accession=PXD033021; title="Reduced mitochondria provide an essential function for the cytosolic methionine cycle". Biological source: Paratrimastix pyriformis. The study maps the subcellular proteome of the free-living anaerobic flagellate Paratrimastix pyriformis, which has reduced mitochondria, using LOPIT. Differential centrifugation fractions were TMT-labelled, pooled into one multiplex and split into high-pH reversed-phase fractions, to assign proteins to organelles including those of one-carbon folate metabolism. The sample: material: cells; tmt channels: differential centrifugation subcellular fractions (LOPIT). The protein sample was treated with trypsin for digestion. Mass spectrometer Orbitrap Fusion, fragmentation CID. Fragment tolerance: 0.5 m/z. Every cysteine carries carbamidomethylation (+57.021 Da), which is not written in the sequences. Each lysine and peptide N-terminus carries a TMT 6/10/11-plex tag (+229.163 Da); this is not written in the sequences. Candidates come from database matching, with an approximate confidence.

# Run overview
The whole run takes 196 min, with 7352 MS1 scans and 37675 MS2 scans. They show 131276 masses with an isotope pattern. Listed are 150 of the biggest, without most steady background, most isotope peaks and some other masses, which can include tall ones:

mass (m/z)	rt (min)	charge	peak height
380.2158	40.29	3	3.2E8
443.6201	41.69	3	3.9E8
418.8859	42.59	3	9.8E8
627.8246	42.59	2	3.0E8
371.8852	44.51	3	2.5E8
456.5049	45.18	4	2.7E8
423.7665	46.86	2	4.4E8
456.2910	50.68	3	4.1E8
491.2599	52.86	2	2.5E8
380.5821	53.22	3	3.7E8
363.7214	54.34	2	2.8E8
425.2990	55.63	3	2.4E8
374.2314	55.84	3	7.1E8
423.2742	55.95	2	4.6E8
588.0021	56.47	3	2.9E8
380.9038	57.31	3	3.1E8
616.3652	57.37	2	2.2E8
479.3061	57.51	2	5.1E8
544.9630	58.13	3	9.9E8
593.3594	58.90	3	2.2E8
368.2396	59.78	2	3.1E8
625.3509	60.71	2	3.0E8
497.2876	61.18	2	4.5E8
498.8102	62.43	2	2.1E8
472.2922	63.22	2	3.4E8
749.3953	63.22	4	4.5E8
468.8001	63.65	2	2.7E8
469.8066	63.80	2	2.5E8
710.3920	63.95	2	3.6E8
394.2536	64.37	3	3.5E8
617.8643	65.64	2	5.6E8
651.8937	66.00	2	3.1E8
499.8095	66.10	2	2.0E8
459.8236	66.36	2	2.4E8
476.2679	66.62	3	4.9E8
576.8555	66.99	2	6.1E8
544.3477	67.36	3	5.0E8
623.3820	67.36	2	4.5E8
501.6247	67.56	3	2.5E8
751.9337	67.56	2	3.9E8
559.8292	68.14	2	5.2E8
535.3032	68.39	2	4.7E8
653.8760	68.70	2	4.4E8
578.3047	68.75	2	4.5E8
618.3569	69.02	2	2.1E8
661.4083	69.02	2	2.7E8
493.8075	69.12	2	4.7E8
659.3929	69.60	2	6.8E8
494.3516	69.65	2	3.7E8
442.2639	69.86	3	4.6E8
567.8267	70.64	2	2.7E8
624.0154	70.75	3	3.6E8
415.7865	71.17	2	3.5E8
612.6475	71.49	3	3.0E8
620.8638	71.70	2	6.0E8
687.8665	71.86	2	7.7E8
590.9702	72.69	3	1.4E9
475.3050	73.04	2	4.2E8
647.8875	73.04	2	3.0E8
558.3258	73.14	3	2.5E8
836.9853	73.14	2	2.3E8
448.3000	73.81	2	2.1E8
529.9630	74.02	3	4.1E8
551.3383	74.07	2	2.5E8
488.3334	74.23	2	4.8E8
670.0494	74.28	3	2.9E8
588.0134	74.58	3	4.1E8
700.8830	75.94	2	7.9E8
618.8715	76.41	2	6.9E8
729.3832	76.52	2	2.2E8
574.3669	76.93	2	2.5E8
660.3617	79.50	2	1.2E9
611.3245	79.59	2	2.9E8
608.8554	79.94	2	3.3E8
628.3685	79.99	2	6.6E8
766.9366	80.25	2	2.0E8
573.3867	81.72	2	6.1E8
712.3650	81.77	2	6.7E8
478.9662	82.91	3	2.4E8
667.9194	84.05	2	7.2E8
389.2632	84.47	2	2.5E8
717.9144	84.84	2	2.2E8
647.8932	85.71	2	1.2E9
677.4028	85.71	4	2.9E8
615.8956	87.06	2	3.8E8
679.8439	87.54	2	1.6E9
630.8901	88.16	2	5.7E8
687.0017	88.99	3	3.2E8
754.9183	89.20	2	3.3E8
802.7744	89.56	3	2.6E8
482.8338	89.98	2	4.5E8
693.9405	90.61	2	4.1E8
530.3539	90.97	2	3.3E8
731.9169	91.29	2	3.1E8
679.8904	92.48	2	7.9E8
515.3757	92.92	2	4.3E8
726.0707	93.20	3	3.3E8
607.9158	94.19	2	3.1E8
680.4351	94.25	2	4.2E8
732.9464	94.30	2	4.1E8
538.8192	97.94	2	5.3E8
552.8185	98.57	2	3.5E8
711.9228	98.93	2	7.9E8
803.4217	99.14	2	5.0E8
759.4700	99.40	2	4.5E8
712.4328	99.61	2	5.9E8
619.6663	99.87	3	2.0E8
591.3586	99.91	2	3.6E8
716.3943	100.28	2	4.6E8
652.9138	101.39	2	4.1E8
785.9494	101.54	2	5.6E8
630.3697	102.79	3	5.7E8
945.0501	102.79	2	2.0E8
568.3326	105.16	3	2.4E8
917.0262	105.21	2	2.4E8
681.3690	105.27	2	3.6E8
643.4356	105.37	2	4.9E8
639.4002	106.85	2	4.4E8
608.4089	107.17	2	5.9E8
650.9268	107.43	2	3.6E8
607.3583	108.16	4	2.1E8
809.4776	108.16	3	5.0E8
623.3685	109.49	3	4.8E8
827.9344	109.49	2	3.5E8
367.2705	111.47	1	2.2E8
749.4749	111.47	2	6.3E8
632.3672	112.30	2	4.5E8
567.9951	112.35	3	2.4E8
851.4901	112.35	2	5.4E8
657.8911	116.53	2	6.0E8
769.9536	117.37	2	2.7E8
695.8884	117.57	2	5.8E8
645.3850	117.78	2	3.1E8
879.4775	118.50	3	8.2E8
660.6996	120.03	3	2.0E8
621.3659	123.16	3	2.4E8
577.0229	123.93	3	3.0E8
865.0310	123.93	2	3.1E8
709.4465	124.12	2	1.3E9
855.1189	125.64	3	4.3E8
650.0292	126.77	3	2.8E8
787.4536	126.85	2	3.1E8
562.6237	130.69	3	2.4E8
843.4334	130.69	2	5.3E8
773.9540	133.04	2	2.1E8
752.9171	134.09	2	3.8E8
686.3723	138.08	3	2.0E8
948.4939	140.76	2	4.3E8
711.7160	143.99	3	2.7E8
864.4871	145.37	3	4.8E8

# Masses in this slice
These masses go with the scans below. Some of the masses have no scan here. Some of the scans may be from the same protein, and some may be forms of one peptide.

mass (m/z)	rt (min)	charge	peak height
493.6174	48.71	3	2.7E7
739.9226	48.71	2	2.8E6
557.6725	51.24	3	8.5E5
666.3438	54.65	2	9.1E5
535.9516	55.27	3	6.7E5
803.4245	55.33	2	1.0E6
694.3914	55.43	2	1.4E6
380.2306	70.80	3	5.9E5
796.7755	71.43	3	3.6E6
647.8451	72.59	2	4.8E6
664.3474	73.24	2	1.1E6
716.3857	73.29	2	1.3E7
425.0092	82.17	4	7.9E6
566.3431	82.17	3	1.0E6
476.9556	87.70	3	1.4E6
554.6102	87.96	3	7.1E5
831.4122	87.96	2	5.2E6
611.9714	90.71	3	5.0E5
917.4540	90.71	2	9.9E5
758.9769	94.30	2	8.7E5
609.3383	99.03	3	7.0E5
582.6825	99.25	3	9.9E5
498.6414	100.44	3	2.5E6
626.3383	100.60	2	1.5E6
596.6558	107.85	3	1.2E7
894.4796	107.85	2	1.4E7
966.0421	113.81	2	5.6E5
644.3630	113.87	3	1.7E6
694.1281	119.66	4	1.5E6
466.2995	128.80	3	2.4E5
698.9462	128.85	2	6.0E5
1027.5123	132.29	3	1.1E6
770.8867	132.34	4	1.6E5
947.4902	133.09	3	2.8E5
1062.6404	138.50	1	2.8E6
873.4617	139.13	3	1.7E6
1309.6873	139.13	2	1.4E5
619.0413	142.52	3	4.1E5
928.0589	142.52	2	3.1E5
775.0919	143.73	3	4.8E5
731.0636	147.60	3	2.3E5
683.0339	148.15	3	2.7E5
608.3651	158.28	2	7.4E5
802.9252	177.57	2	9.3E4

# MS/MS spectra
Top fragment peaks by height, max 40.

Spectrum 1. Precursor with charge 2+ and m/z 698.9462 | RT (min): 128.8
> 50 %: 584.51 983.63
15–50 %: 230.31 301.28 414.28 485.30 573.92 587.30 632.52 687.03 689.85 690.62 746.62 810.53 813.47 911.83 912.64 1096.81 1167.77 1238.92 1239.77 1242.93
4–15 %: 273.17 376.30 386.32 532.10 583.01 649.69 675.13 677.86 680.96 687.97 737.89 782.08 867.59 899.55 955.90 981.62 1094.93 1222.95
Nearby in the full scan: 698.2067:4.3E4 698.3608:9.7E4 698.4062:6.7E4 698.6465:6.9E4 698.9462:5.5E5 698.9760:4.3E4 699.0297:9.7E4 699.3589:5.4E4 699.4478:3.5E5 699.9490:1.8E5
Peak identities:
ion	m/z
y5	587.30
y7 +IL	813.47
y8 +V	912.64
y9 +A	983.63
y10 +I	1096.81
b1 +A	301.28
b2 +I	414.28
b3 +A	485.30
b4 +V	584.51
b6 +IL	810.53
b7 +G	867.59
b8 +N	981.62
a1	273.17
a2	386.32
parent-18^2	689.85
Best match: AIAVILGNLQR
Confidence: 99%

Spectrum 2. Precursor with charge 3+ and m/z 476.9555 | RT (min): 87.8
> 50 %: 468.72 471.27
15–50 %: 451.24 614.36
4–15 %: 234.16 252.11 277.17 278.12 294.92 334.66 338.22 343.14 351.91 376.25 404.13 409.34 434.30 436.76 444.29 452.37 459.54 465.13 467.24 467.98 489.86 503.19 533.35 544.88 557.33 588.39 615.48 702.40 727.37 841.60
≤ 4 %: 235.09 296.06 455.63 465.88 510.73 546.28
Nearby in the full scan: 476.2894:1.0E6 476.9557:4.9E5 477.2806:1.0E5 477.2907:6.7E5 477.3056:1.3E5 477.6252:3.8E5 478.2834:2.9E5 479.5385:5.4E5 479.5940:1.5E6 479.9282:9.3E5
Peak identities:
ion	m/z
y2 +YR	338.22
y3 +I	451.24
y4 +H	588.39
y4^2	294.92
y5 +N	702.40
y5^2	351.91
y7^2 +GL	436.76
b2 +TL	444.29
b3 +L	557.33
b4 +G	614.36
b5 +L	727.37
b6 +N	841.60
b7^2 +H	489.86
b8^2 +I	546.28
y3-17	434.30
parent-18^3	471.27
y3 M+1	452.37
b4 M+1	615.48
Best match: TLLGLNHIYR
Confidence: 99%

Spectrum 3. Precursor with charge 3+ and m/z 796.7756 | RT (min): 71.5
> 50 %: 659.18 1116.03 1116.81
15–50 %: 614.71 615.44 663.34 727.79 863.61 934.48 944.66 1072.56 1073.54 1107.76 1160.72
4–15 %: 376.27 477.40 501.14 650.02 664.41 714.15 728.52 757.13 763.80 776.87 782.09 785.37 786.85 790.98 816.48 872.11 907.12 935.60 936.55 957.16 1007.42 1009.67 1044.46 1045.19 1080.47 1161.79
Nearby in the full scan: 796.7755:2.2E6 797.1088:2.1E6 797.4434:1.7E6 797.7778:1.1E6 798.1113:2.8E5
Peak identities:
ion	m/z
y1 +K	376.27
y2 +T	477.40
y7	934.48
y9 +PE	1160.72
y10^2 +R	659.18
y15^2	944.66
b3 +AAE	501.14
b8	1072.56
b9^2 +R	614.71
b11^2 +PE	727.79
b15^2	907.12
b17^2 +VT	1007.42
y10-18^2	650.02
y4 or b10^2	663.34
y6 or b14^2	863.61
y17^2 or a8	1044.46
parent-18^3	790.98
y7 M+1	935.60
b8 M+1	1073.54
y9 M+1	1161.79
Best match: AAEQQSIDRPEATVSVTK
Confidence: 99%

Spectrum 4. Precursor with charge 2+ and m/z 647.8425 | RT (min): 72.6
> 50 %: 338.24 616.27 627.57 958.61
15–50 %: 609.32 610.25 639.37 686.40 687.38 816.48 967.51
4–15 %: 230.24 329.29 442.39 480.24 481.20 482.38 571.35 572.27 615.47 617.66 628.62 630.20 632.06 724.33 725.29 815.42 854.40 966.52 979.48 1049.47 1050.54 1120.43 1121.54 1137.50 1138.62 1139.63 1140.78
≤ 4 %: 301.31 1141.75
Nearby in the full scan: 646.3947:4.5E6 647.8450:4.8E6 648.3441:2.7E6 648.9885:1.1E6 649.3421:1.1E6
Peak identities:
ion	m/z
y4	480.24
y5 +E	609.32
y6 +D	724.33
y8 +LE	966.52
b1 +V	329.29
b2 +L	442.39
b3 +E	571.35
b4 +D	686.40
b5 +E	815.42
b7 +YA	1049.47
b8 +A	1120.43
a1	301.31
Best match: VLEDEYAAR
Confidence: 90%

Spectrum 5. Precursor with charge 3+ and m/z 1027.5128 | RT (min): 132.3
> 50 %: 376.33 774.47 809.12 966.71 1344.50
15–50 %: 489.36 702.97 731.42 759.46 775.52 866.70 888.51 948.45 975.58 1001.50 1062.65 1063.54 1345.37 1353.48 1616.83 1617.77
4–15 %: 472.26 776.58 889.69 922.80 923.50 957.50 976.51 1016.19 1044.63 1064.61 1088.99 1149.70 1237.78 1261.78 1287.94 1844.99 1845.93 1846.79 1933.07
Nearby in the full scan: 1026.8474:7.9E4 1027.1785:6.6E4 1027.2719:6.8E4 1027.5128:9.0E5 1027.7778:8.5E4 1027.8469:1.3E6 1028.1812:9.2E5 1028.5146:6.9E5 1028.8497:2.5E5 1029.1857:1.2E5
Peak identities:
ion	m/z
y1 +K	376.33
y2 +I	489.36
y5 +PST	774.47
y6 +N	888.51
y7 +S	975.58
y8 +S	1062.65
y9 +S	1149.70
b2 +EI	472.26
b4 +CV	731.42
b6 +GC	948.45
b7 +D	1063.54
b10^2 +PED	702.97
b11^2 +L	759.46
b12 +V	1616.83
b12^2	809.12
b13^2 +D	866.70
b14 +L	1844.99
b14^2	922.80
b15^2 +S	966.71
b23^2	1353.48
b21-17^2	1237.78
b23-18^2	1344.50
a9	1261.78
b15-18^2 or y7-18	957.50
y8-18 or b17-18^2	1044.63
y5 M+1	775.52
y6 M+1	889.69
y7 M+1	976.51
b7 M+1	1064.61
b12 M+1	1617.77
b14 M+1	1845.93
Best match: EICVGCDPEDLVDLSSSSNPSTIK
Confidence: 99%

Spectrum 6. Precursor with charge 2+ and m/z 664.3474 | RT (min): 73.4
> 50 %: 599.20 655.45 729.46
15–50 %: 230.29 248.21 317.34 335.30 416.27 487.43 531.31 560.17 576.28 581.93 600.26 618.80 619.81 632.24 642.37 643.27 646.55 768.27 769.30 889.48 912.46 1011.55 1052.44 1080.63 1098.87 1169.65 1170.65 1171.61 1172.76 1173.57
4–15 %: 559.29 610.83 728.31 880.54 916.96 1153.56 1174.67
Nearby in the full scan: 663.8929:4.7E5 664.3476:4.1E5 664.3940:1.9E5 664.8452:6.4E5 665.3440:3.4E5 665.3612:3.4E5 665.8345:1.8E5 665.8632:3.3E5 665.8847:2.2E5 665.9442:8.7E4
Peak identities:
ion	m/z
y4	599.20
y5 +E	728.31
y7 +AL	912.46
y8 +V	1011.55
b1 +S	317.34
b2 +V	416.27
b3 +A	487.43
b5 +LE	729.46
b6 +C	889.48
b7 +Y	1052.44
b8 +T	1153.56
parent-18^2	655.45
y4 M+1	600.26
Best match: SVALECYTR
Confidence: 99%

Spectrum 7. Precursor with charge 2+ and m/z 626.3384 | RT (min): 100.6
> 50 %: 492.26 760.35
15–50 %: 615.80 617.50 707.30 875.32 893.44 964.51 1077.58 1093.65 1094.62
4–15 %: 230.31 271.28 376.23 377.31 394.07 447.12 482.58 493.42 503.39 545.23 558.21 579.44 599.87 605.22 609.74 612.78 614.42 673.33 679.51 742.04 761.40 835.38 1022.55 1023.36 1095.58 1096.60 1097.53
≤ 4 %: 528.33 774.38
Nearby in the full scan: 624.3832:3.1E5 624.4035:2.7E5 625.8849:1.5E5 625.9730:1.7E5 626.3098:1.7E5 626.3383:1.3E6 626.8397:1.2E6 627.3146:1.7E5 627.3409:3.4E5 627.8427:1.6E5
Peak identities:
ion	m/z
y4	545.23
y5 +Q	673.33
y6 +S	760.35
y7 +D	875.32
b1 +F	377.31
b2 +D	492.26
b3 +S	579.44
b4 +Q	707.30
b5 +W	893.44
b6 +A	964.51
b7 +L	1077.58
y2-17	271.28
y4-17	528.33
a4	679.51
parent-18^2	617.50
b2 M+1	493.42
y6 M+1	761.40
Best match: FDSQWALR
Confidence: 99%

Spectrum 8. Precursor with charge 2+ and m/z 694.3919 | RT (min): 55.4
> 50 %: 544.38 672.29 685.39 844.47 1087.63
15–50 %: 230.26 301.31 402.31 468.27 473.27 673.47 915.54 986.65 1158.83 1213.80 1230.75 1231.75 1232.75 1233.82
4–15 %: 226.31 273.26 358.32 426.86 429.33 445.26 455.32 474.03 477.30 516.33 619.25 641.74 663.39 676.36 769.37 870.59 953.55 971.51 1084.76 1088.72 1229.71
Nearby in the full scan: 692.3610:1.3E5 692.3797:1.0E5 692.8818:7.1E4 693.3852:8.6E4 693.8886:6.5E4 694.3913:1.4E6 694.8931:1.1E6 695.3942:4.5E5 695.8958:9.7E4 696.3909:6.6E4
Peak identities:
ion	m/z
y5	619.25
y7 +PQ	844.47
y8 +A	915.54
y9 +A	986.65
y10 +T	1087.63
b1 +A	301.31
b2 +T	402.31
b3 +A	473.27
b4 +A	544.38
b6 +PQ	769.37
b7 +T	870.59
b8 +T	971.51
b9 +L	1084.76
b10 +E	1213.80
b3-18	455.32
b8-18	953.55
a1	273.26
a3	445.26
a4	516.33
parent-18^2	685.39
y10 M+1	1088.72
Best match: ATAAPQTTLER
Confidence: 99%

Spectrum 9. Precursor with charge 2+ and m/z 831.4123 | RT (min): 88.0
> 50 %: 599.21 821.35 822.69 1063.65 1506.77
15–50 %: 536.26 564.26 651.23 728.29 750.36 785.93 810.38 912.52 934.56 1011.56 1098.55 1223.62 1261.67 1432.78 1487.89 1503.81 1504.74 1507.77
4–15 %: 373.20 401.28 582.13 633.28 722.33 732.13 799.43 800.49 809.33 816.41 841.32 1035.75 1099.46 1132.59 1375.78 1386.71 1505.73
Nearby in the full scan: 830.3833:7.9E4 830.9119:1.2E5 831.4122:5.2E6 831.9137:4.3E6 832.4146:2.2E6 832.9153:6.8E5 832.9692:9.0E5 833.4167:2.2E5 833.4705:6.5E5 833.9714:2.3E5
Against scan 6, this peptide measures about 334.13 Da heavier. Shared peaks include that scan's y4, y5, y7 and y8. Shifted by that mass: that scan's b1 to 651.23 (b4 here), b2 to 750.36 (b5 here), b3 to 821.35 (b6 here), b5 to 1063.65 (b8 here), b6 to 1223.62 (b9 here).
Peak identities:
ion	m/z
y4	599.21
y5 +E	728.29
y6 +L	841.32
y7 +A	912.52
y8 +V	1011.56
y9 +S	1098.55
y10 +Y	1261.67
y11 +N	1375.78
b2 +GN	401.28
b3 +Y	564.26
b4 +S	651.23
b5 +V	750.36
b6 +A	821.35
b7 +L	934.56
b8 +E	1063.65
b9 +C	1223.62
b10 +Y	1386.71
b11 +T	1487.89
y4-17	582.13
b4-18	633.28
a2	373.20
a3	536.26
a5	722.33
a8	1035.75
parent-18^2	822.69
y9 M+1	1099.46
Best match: GNYSVALECYTR
Confidence: 99%

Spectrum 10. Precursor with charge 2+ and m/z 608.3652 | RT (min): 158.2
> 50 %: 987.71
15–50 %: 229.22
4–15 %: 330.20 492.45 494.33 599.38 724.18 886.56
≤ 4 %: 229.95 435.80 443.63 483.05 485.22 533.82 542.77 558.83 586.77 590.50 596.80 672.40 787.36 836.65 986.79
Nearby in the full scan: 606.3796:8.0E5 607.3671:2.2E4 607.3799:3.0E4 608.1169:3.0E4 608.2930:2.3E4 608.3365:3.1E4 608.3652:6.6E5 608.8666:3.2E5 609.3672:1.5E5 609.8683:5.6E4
Peak identities:
ion	m/z
y2 +PL	229.22
y3 +T	330.20
b4	672.40
b6 +DV	886.56
b7 +T	987.71
parent-18^2	599.38
Best match: VVLMDVTPL
Confidence: 99%

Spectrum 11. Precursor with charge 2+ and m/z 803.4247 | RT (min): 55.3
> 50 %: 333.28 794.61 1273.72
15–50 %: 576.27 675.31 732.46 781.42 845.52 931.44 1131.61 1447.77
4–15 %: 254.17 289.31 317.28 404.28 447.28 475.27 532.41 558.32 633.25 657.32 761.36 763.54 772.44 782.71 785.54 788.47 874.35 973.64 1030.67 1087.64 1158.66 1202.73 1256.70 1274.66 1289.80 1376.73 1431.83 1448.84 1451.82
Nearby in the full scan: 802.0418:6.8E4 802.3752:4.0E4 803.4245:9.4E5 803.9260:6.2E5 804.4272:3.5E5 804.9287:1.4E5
Peak identities:
ion	m/z
y3 +GTR	333.28
y6 +NAD	633.25
y7 +Q	761.36
y8 +I	874.35
y9 +G	931.44
y10 +V	1030.67
y11 +T	1131.61
y12 +A	1202.73
y13 +S	1289.80
b1 +S	317.28
b2 +S	404.28
b3 +A	475.27
b4 +T	576.27
b5 +V	675.31
b6 +G	732.46
b7 +I	845.52
b8 +Q	973.64
b9 +N	1087.64
b10 +A	1158.66
b11 +D	1273.72
b13 +GT	1431.83
b4-18	558.32
b5-18	657.32
b11-17	1256.70
a1	289.31
a3	447.28
parent-18^2	794.61
b11 M+1	1274.66
Best match: SSATVGIQNADGTR
Confidence: 99%

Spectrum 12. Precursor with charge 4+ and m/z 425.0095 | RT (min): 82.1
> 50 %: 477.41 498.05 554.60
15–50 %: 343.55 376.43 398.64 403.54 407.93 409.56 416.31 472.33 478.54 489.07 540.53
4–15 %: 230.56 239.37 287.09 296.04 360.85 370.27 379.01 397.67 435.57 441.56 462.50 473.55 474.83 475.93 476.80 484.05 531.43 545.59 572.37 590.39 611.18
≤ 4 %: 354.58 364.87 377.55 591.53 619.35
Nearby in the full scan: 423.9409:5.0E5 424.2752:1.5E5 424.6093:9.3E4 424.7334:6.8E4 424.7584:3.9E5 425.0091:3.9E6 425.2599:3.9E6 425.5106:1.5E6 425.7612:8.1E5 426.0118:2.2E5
Peak identities:
ion	m/z
y1 +K	376.43
y2 +T	477.41
y3 +L	590.39
y8^3	409.56
b2 +LE	472.33
b3 +F	619.35
b6^2 +HTH	498.05
b7^2 +I	554.60
b8^2 +L	611.18
b8^3	407.93
b9^3 +T	441.56
b6-18^2	489.07
y1 M+1	377.55
y2 M+1	478.54
Best match: LEFHTHILTK
Confidence: 99%

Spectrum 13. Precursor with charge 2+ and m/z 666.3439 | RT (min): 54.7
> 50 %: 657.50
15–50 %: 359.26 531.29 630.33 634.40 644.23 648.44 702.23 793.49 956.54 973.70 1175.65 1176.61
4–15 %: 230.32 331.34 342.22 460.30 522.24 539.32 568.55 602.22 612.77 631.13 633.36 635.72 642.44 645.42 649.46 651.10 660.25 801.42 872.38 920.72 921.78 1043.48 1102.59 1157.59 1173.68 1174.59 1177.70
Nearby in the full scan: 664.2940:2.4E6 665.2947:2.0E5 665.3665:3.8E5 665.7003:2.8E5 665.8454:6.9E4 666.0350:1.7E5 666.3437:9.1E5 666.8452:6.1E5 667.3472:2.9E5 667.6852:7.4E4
Peak identities:
ion	m/z
y4	539.32
y5 +Y	702.23
y6 +V	801.42
y7 +A	872.38
y8 +T	973.70
b1 +E	359.26
b2 +T	460.30
b3 +A	531.29
b4 +V	630.33
b5 +Y	793.49
b6 +Y	956.54
b7 +S	1043.48
b8 +N	1157.59
y4-17	522.24
a1	331.34
parent-18^2	657.50
b4 M+1	631.13
Best match: ETAVYYSNR
Confidence: 99%

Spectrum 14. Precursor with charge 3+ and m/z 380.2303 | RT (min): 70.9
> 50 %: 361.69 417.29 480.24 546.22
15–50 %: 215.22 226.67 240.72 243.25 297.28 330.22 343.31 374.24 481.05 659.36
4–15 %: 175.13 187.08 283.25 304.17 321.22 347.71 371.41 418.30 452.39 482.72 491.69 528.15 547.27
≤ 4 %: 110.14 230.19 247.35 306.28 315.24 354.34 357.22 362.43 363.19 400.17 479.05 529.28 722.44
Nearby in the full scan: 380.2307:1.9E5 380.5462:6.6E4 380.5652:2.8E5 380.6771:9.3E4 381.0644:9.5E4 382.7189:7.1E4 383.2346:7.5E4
Peak identities:
ion	m/z
y1 +R	175.13
y3 +EI	417.29
y4 +E	546.22
y5 +L	659.36
y5^2	330.22
b2 +HL	480.24
b2^2	240.72
b3^2 +L	297.28
b4 +E	722.44
b4^2	361.69
b6^2 +EI	482.72
y3-17	400.17
y5-18^2	321.22
a2	452.39
parent-18^3	374.24
imm(H)	110.14
y3 M+1	418.30
b2 M+1	481.05
y4 M+1	547.27
Best match: HLLEEIR
Confidence: 85%
Other possibilities: HLLEIER, probability 5%
Two adjacent residues could be the other way round.

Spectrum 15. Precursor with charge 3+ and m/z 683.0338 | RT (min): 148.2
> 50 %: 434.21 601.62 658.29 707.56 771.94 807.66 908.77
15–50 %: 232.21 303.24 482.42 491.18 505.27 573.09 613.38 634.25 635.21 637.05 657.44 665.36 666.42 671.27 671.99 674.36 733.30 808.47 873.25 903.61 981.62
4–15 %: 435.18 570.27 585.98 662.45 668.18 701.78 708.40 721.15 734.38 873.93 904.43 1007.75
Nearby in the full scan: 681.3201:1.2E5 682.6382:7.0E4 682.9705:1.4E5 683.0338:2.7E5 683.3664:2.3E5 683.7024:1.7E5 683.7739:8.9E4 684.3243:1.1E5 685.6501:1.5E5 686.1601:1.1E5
Peak identities:
ion	m/z
y2 +GR	232.21
y3 +A	303.24
y4 +M	434.21
y5 +A	505.27
y6 +E	634.25
y7 +V	733.30
y9 +GL	903.61
b5	613.38
b9	981.62
b9^2	491.18
b10^2 +Y	573.09
b11^2 +G	601.62
b12^2 +L	658.29
b13^2 +V	707.56
b14^2 +E	771.94
b15^2 +A	807.66
b16^2 +M	873.25
b17^2 +A	908.77
b9-18^2	482.42
y4 M+1	435.18
y6 M+1	635.21
y7 M+1	734.38
Best match: PSGAAPGTLYGLVEAMAGR
Confidence: 99%

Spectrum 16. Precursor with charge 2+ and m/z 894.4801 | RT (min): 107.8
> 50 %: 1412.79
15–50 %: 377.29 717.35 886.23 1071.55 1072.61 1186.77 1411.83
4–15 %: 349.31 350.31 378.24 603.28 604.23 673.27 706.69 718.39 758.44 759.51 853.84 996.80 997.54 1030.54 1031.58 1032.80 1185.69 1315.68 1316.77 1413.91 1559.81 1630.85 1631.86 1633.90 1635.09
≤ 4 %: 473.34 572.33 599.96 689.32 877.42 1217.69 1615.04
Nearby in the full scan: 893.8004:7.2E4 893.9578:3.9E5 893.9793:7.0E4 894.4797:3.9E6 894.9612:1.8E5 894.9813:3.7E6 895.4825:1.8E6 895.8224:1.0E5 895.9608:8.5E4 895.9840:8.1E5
Peak identities:
ion	m/z
y4	473.34
y5 +V	572.33
y7 +SV	758.44
y10 +PSE	1071.55
y11 +N	1185.69
y13 +PE	1411.83
y13^2	706.69
b1 +F	377.29
b3 +PE	603.28
b4 +N	717.35
b7 +PSE	1030.54
b10 +SVV	1315.68
a1	349.31
a4	689.32
parent-17^2	886.23
b1 M+1	378.24
b3 M+1	604.23
b4 M+1	718.39
y7 M+1	759.51
Best match: FPENPSESVVANLR
Confidence: 90%

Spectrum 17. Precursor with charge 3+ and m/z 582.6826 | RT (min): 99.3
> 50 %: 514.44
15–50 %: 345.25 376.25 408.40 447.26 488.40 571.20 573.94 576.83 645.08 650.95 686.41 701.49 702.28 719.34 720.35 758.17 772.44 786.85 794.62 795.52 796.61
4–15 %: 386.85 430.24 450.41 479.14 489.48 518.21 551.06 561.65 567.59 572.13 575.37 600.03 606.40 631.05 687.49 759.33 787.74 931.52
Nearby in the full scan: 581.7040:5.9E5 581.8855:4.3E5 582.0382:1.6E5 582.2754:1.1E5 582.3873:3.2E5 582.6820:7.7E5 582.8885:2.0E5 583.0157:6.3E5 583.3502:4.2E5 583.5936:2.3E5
Peak identities:
ion	m/z
y6	719.34
y8 +PD	931.52
b3^2 +DIK	408.40
b5^2 +PD	514.44
b6^2 +N	571.20
b9^2 +FLI	758.17
b10^2 +G	786.85
y3 or b1	345.25
a2 or y9^3	430.24
y9^2 or b7^2	645.08
y10^2 or b8^2	701.49
parent-18^3	576.83
y6 M+1	720.35
Best match: DIKPDNFLIGR
Confidence: 99%

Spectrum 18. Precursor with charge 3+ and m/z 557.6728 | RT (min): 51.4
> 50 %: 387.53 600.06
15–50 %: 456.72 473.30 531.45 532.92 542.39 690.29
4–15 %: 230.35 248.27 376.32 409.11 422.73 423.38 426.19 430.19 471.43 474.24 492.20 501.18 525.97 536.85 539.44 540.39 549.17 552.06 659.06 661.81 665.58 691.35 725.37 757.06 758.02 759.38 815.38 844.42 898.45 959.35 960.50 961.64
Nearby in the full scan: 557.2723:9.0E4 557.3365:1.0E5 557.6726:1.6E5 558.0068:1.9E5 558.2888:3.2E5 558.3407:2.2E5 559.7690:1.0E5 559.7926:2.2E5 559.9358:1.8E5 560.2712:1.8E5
Peak identities:
ion	m/z
y1 +K	376.32
y2 +P	473.30
y7	898.45
b3^2 +KAD	387.53
b4 +A	844.42
b4^2	422.73
b5^2 +P	471.43
b7^2 +AA	542.39
b8^2 +D	600.06
parent-18^3	552.06
y2 M+1	474.24
Best match: KADAPAADPK
Confidence: 99%

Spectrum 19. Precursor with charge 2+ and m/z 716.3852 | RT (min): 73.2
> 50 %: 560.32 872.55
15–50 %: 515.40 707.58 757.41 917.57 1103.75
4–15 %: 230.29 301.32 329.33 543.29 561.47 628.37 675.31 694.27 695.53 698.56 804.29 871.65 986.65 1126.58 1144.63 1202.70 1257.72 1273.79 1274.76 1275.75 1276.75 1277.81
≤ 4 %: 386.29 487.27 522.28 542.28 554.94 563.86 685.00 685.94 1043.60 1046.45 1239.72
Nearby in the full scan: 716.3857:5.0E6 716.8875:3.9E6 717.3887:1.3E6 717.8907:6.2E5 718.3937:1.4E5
Peak identities:
ion	m/z
y5	560.32
y6 +D	675.31
y7 +E	804.29
y8 +I	917.57
y9 +E	1046.45
y10 +G	1103.75
b1 +V	329.33
b2 +G	386.29
b3 +E	515.40
b4 +I	628.37
b5 +E	757.41
b6 +D	872.55
b7 +N	986.65
b8 +G	1043.60
b9 +T	1144.63
b10 +I	1257.72
y5-18	542.28
b9-18	1126.58
b10-18	1239.72
a1	301.32
a3	487.27
parent-18^2	707.58
y5 M+1	561.47
Best match: VGEIEDNGTIR
Confidence: 99%

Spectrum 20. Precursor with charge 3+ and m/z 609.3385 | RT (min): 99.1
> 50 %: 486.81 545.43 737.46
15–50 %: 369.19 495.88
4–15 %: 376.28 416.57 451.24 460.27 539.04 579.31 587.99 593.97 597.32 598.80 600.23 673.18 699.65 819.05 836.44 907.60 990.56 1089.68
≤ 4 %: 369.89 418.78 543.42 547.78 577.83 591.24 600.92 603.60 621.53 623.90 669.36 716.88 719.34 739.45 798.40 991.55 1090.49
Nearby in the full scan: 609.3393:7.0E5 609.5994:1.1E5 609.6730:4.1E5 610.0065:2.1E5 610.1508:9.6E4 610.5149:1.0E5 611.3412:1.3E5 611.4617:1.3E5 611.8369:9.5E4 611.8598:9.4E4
Peak identities:
ion	m/z
y3 +SNR	376.28
y6 +PTY	737.46
y6^2	369.19
y7 +V	836.44
y7^2	418.78
y8 +A	907.60
y10^2 +YS	579.31
b4	669.36
b7 +YSA	990.56
b7^2	495.88
b8 +V	1089.68
b8^2	545.43
b9^2 +P	593.97
y6-18	719.34
b7-18^2	486.81
b7 M+1	991.55
b8 M+1	1090.49
Best match: VIVQYSAVPTYSNR
Confidence: 90%

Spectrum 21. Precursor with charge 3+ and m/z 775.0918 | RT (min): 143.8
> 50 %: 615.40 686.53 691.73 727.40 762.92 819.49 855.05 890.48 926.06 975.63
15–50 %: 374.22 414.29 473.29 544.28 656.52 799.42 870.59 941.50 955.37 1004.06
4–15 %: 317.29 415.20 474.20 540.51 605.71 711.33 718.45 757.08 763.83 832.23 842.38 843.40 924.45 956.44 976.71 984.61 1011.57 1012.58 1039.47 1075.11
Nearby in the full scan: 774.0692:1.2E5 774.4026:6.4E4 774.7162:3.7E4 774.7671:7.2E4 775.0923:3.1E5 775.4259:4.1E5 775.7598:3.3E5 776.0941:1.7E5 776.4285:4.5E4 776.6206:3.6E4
Peak identities:
ion	m/z
y3 +AAR	317.29
y4 +G	374.22
y5 +V	473.29
y6 +A	544.28
y7 +A	615.40
y8 +A	686.53
y9 +L	799.42
y10 +A	870.59
y11 +A	941.50
y12 +A	1012.58
b8	984.61
b11^2 +AQQ	656.52
b12^2 +A	691.73
b13^2 +A	727.40
b14^2 +A	762.92
b15^2 +L	819.49
b16^2 +A	855.05
b17^2 +A	890.48
b18^2 +A	926.06
b19^2 +V	975.63
b20^2 +G	1004.06
b21^2 +A	1039.47
b22^2 +A	1075.11
b13-18^2	718.45
y5 M+1	474.20
Best match: EGPEAATVAQQAAALAAAVGAAR
Confidence: 99%

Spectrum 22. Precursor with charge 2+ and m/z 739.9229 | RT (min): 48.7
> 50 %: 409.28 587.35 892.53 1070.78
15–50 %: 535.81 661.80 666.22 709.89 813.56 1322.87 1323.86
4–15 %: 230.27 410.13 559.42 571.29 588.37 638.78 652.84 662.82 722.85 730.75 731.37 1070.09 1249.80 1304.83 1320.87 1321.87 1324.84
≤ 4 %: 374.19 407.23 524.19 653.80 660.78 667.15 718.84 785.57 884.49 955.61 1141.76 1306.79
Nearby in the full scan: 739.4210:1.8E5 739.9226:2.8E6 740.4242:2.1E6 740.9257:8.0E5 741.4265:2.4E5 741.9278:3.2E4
Peak identities:
ion	m/z
y3 +AYR	409.28
y4 +D	524.19
y6 +AA	666.22
y8 +PE	892.53
b1 +K	587.35
b3 +PE	813.56
b4 +A	884.49
b5 +A	955.61
b6 +D	1070.78
b6^2	535.81
b7 +A	1141.76
b7^2	571.29
b8 +Y	1304.83
b8^2	652.84
a1	559.42
a3	785.57
parent-18^2	730.75
y3 M+1	410.13
b1 M+1	588.37
y6 M+1	667.15
Best match: KPEAADAYR
Confidence: 99%

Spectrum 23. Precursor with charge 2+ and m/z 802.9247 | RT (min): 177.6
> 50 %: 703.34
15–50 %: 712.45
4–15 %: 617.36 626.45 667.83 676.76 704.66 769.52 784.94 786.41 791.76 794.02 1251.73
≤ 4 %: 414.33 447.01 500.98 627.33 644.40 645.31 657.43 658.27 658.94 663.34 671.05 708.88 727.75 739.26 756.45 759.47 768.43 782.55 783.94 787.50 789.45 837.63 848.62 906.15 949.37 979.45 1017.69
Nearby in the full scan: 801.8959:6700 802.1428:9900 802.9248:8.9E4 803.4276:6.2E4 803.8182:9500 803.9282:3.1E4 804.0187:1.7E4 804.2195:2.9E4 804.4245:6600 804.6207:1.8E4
Peak identities:
ion	m/z
y6	703.34
y8 +FE	979.45
b2 +IA	414.33
b4 +LV	626.45
b7 +FED	1017.69
b9 +SF	1251.73
parent-18^2	794.02
b4 M+1	627.33
Best match: IALVFEDSFTAY
Confidence: 99%

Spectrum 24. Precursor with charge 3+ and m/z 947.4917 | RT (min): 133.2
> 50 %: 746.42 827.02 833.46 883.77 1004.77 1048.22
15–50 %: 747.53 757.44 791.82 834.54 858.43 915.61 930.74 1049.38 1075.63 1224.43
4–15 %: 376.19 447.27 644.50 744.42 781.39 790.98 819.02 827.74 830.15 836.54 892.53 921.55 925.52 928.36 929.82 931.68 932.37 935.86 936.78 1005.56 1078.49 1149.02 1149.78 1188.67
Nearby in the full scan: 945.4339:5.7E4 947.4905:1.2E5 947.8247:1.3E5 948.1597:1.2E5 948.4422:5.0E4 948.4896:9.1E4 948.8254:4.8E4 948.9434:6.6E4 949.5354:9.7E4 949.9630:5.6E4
Peak identities:
ion	m/z
y1 +K	376.19
y2 +A	447.27
y5 +PTT	746.42
y6 +S	833.46
y8 +EL	1075.63
y9 +I	1188.67
b11^2	791.82
b12^2 +A	827.02
b13^2 +I	883.77
b15^2 +EL	1004.77
b16^2 +S	1048.22
b6-18	932.37
y5 M+1	747.53
y6 M+1	834.54
Best match: M(+15.99)FQQAVDDSQWAIELSPTTAK
Confidence: 90%

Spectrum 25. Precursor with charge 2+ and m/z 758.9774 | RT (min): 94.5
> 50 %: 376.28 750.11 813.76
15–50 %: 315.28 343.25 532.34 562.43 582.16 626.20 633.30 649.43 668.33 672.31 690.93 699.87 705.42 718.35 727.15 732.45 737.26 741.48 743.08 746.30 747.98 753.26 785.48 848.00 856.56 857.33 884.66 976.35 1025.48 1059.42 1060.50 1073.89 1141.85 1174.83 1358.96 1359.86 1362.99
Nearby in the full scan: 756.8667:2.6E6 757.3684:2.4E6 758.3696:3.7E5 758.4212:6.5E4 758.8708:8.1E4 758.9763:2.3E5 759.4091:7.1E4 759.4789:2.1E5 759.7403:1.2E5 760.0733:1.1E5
Peak identities:
ion	m/z
y1 +K	376.28
y3 +GV	532.34
y4 +T	633.30
y5 +V	732.45
y9	1174.83
b1 +L	343.25
b4 +SQN	672.31
b5 +L	785.48
b6 +V	884.66
b9 +TGV	1141.85
b8-17	1025.48
a1	315.28
a6	856.56
parent-18^2	750.11
Best match: LSQNLVTGVK
Confidence: 99%

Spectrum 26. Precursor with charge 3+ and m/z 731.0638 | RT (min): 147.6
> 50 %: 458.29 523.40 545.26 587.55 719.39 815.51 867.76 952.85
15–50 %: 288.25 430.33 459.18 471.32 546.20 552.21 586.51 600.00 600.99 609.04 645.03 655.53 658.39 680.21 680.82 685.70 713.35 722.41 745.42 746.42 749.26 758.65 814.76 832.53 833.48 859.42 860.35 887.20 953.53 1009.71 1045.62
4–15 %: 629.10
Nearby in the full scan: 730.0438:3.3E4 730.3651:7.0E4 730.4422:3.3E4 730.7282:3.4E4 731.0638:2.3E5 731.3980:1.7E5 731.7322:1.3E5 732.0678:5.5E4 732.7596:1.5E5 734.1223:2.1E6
Peak identities:
ion	m/z
y2 +IR	288.25
y4 +GI	458.29
y6 +LS	658.39
y7 +S	745.42
y8 +S	832.53
b4	586.51
b6 +CL	859.42
b7 +W	1045.62
b9^2 +GA	587.55
b10^2 +D	645.03
b11^2 +A	680.21
b15^2	867.76
b17^2 +GI	952.85
b13-18^2	758.65
b16-18^2	887.20
y5 or y11^2	545.26
y4 M+1	459.18
y8 M+1	833.48
b6 M+1	860.35
Best match: SAVVCLWGADASSLSGIIR
Confidence: 99%

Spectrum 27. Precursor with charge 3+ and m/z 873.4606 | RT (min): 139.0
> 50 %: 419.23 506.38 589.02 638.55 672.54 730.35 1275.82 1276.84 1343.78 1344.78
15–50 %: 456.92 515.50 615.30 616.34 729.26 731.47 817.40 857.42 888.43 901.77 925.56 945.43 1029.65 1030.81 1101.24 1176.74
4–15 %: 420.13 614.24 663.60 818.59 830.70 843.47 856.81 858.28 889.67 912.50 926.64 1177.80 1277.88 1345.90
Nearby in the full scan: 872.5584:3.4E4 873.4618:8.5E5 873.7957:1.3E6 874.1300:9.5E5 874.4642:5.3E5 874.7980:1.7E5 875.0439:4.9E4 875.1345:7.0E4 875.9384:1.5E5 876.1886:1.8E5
Peak identities:
ion	m/z
y3 +PFR	419.23
y5 +PV	615.30
y6 +D	730.35
y7 +S	817.40
y8 +A	888.43
y13	1343.78
y13^2	672.54
b6	843.47
b8 +SV	1029.65
b8^2	515.50
b9 +F	1176.74
b9^2	589.02
b10 +V	1275.82
b10^2	638.55
b14^2	830.70
b16^2 +AA	901.77
b17^2 +S	945.43
b7-18	912.50
y3 M+1	420.13
y5 M+1	616.34
y6 M+1	731.47
y7 M+1	818.59
b8 M+1	1030.81
b9 M+1	1177.80
b10 M+1	1276.84
y13 M+1	1344.78
Best match: TAQVDVSVFVPGETAASDPVPFR
Confidence: 90%

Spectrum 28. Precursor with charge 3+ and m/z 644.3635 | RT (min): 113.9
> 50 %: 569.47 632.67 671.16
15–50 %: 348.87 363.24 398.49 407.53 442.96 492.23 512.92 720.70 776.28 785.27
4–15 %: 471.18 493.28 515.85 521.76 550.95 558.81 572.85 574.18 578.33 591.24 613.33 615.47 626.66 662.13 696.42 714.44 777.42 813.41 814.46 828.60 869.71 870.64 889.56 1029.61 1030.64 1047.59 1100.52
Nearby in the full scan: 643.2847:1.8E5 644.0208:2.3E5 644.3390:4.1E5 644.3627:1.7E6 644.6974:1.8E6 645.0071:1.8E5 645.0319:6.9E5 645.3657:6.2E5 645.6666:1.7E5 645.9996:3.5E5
Peak identities:
ion	m/z
y3 +STR	363.24
y4 +E	492.23
y5 +V	591.24
y7 +NA	776.28
y8 +L	889.56
y10 +GT	1047.59
b4	613.33
b5 +T	714.44
b6 +V	813.41
b7^2 +A	442.96
b8^2 +G	471.18
b9^2 +T	521.76
b10^2 +L	578.33
b12^2 +NA	671.16
b13^2 +V	720.70
b15^2 +ES	828.60
y5-17	574.18
y11-18	1100.52
y11-18^2	550.95
b5-18	696.42
b9-18^2	512.92
b10-18^2	569.47
y4 M+1	493.28
y7 M+1	777.42
Best match: LAAQTVAGTLNAVESTR
Confidence: 99%

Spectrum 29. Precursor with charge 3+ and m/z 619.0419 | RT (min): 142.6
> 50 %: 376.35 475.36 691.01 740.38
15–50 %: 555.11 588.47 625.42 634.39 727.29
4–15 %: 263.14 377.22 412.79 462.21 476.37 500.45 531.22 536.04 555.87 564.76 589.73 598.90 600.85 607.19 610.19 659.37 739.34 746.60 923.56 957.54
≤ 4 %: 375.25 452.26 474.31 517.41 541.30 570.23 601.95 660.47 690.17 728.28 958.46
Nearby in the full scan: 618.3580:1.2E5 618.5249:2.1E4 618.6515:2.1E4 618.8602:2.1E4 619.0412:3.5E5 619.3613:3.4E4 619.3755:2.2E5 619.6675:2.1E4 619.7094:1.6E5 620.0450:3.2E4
Peak identities:
ion	m/z
y1 +K	376.35
y2 +V	475.36
y3 +L	588.47
y4 +A	659.37
y5 +S	746.60
y8^2 +PVW	564.76
b3 +TAD	517.41
b6^2 +PLP	412.79
b7 +V	923.56
b7^2	462.21
b8^2 +W	555.11
b9^2 +S	598.90
b10^2 +A	634.39
b11^2 +L	691.01
b12^2 +V	740.38
b9-18^2	589.73
b10-18^2	625.42
b5 or y11^2	727.29
y1 M+1	377.22
y2 M+1	476.37
y4 M+1	660.47
Best match: TADPLPVWSALVK
Confidence: 99%

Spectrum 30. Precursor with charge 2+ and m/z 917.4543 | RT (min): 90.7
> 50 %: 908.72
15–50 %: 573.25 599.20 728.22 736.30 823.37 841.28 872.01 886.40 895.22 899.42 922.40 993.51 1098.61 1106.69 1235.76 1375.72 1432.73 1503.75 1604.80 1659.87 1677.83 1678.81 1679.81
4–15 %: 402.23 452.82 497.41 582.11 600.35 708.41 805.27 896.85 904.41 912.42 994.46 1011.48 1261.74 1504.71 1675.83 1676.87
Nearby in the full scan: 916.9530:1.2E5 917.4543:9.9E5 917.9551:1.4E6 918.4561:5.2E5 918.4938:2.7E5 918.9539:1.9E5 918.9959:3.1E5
Relative to scan 9, this peptide measures about 172.08 Da heavier. Shared peaks include that scan's y4, y5, y6, y7, y8, y9, y10 and y11. Moved by the same mass: scan 9's b2 to 573.25 (b4 here), b3 to 736.30 (b5 here), b4 to 823.37 (b6 here), b5 to 922.40 (b7 here), b6 to 993.51 (b8 here).
Peak identities:
ion	m/z
y4	599.20
y5 +E	728.22
y6 +L	841.28
y7 +A	912.42
y8 +V	1011.48
y9 +S	1098.61
y10 +Y	1261.74
y11 +N	1375.72
y12 +G	1432.73
y13 +A	1503.75
b2 +TA	402.23
b4 +GN	573.25
b5 +Y	736.30
b6 +S	823.37
b7 +V	922.40
b8 +A	993.51
b9 +L	1106.69
b10 +E	1235.76
b13 +CYT	1659.87
y4-17	582.11
y8-18^2	497.41
b6-18	805.27
b7-18	904.41
a5	708.41
parent-18^2	908.72
y4 M+1	600.35
b8 M+1	994.46
y13 M+1	1504.71
Best match: TAGNYSVALECYTR
Confidence: 99%

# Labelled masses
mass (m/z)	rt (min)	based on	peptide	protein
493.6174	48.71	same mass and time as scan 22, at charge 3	KPEAADAYR	Stress-induced-phosphoprotein 1 (A0ABQ8UND4)
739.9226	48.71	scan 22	KPEAADAYR	Stress-induced-phosphoprotein 1 (A0ABQ8UND4)
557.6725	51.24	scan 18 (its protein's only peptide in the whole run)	KADAPAADPK	Emopamil-binding protein (A0ABQ8UDK0) (rests on one peptide)
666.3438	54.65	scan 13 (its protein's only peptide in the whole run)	ETAVYYSNR	Serine/threonine-protein phosphatase (A0ABQ8US54) (rests on one peptide)
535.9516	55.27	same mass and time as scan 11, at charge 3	SSATVGIQNADGTR	Choice-of-anchor D domain (A0ABQ8UIP6)
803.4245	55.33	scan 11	SSATVGIQNADGTR	Choice-of-anchor D domain (A0ABQ8UIP6)
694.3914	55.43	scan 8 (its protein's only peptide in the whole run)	ATAAPQTTLER	Protein kinase domain-containing protein (A0ABQ8U2J3) (rests on one peptide)
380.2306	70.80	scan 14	HLLEEIR	Heat shock protein 70 (A0ABQ8URM6)
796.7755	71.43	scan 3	AAEQQSIDRPEATVSVTK	Heat shock protein 70 (A0ABQ8URM6)
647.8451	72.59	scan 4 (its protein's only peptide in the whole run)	VLEDEYAAR	Uncharacterized protein (A0ABQ8UCI9) (rests on one peptide)
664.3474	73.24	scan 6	SVALECYTR	Stress-induced-phosphoprotein 1 (A0ABQ8UND4)
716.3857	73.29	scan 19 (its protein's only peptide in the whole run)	VGEIEDNGTIR	Polymer-forming cytoskeletal family protein (A0ABQ8UQI2) (rests on one peptide)
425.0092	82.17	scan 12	LEFHTHILTK	Phosphatidylethanolamine N-methyltransferase (A0ABQ8UDT8)
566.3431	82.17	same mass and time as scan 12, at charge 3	LEFHTHILTK	Phosphatidylethanolamine N-methyltransferase (A0ABQ8UDT8)
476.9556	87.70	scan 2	TLLGLNHIYR	Heparan-alpha-glucosaminide N-acetyltransferase (A0ABQ8UAY2)
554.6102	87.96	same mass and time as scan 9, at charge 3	GNYSVALECYTR	Stress-induced-phosphoprotein 1 (A0ABQ8UND4)
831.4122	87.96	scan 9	GNYSVALECYTR	Stress-induced-phosphoprotein 1 (A0ABQ8UND4)
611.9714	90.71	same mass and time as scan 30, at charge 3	TAGNYSVALECYTR	Stress-induced-phosphoprotein 1 (A0ABQ8UND4)
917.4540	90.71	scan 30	TAGNYSVALECYTR	Stress-induced-phosphoprotein 1 (A0ABQ8UND4)
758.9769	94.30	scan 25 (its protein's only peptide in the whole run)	LSQNLVTGVK	Wdr31 protein (A0ABQ8U7Z1) (rests on one peptide)
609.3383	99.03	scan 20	VIVQYSAVPTYSNR	Choice-of-anchor D domain (A0ABQ8UIP6)
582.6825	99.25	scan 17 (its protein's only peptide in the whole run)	DIKPDNFLIGR	Casein kinase I (A0ABQ8UN89) (rests on one peptide)
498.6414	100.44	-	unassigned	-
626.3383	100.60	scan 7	FDSQWALR	Choice-of-anchor D domain (A0ABQ8UIP6)
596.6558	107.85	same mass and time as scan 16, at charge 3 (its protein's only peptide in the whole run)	FPENPSESVVANLR	NAD P-binding protein (A0ABQ8UTU0) (rests on one peptide)
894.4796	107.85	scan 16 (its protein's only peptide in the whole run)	FPENPSESVVANLR	NAD P-binding protein (A0ABQ8UTU0) (rests on one peptide)
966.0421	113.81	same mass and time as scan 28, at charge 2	LAAQTVAGTLNAVESTR	Heparan-alpha-glucosaminide N-acetyltransferase (A0ABQ8UAY2)
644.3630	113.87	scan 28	LAAQTVAGTLNAVESTR	Heparan-alpha-glucosaminide N-acetyltransferase (A0ABQ8UAY2)
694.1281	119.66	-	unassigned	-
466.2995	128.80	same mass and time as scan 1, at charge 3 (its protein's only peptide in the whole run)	AIAVILGNLQR	Uncharacterized protein (A0ABQ8UC81) (rests on one peptide)
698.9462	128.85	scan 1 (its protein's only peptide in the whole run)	AIAVILGNLQR	Uncharacterized protein (A0ABQ8UC81) (rests on one peptide)
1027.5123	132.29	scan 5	EICVGCDPEDLVDLSSSSNPSTIK	Heparan-alpha-glucosaminide N-acetyltransferase (A0ABQ8UAY2)
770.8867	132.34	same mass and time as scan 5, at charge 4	EICVGCDPEDLVDLSSSSNPSTIK	Heparan-alpha-glucosaminide N-acetyltransferase (A0ABQ8UAY2)
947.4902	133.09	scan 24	M(+15.99)FQQAVDDSQWAIELSPTTAK	Stress-induced-phosphoprotein 1 (A0ABQ8UND4)
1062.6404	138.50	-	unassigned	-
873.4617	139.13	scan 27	TAQVDVSVFVPGETAASDPVPFR	Heat shock protein 70 (A0ABQ8URM6)
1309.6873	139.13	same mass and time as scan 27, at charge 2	TAQVDVSVFVPGETAASDPVPFR	Heat shock protein 70 (A0ABQ8URM6)
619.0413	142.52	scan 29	TADPLPVWSALVK	Choice-of-anchor D domain (A0ABQ8UIP6)
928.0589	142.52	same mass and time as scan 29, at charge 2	TADPLPVWSALVK	Choice-of-anchor D domain (A0ABQ8UIP6)
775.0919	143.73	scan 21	EGPEAATVAQQAAALAAAVGAAR	Choice-of-anchor D domain (A0ABQ8UIP6)
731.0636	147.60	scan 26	SAVVCLWGADASSLSGIIR	Choice-of-anchor D domain (A0ABQ8UIP6)
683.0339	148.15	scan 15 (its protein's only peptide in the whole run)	PSGAAPGTLYGLVEAMAGR	Ribosomal biogenesis protein LAS1L (A0ABQ8URH3) (rests on one peptide)
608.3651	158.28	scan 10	VVLMDVTPL	Heat shock protein 70 (A0ABQ8URM6)
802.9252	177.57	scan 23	IALVFEDSFTAY	Phosphatidylethanolamine N-methyltransferase (A0ABQ8UDT8)

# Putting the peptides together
- Scans 2, 5 and 28: 3 peptides of Heparan-alpha-glucosaminide N-acetyltransferase (PAPYR_8282, A0ABQ8UAY2). These scans cover residues 47-70, 163-179 and 448-457 of its 669 residues.
- Scans 3, 10, 14 and 27: 4 peptides of Heat shock protein 70 (PAPYR_2959, A0ABQ8URM6). These scans cover residues 68-85, 253-259, 292-314 and 416-424 of its 1073 residues.
- Scans 6, 9, 22, 24 and 30: 5 peptides of Stress-induced-phosphoprotein 1 (PAPYR_2912, A0ABQ8UND4). These scans cover residues 23-36, 60-80 and 232-240 of its 261 residues.
- Scans 7, 11, 20, 21, 26 and 29: 6 peptides of Choice-of-anchor D domain (PAPYR_5643, A0ABQ8UIP6). These scans cover residues 127-140, 891-903, 1303-1316, 1646-1668, 1698-1705 and 2581-2599 of its 2750 residues.
- Scans 12 and 23: 2 peptides of Phosphatidylethanolamine N-methyltransferase (PAPYR_8872, A0ABQ8UDT8). These scans cover residues 66-75 and 213-224 of its 234 residues.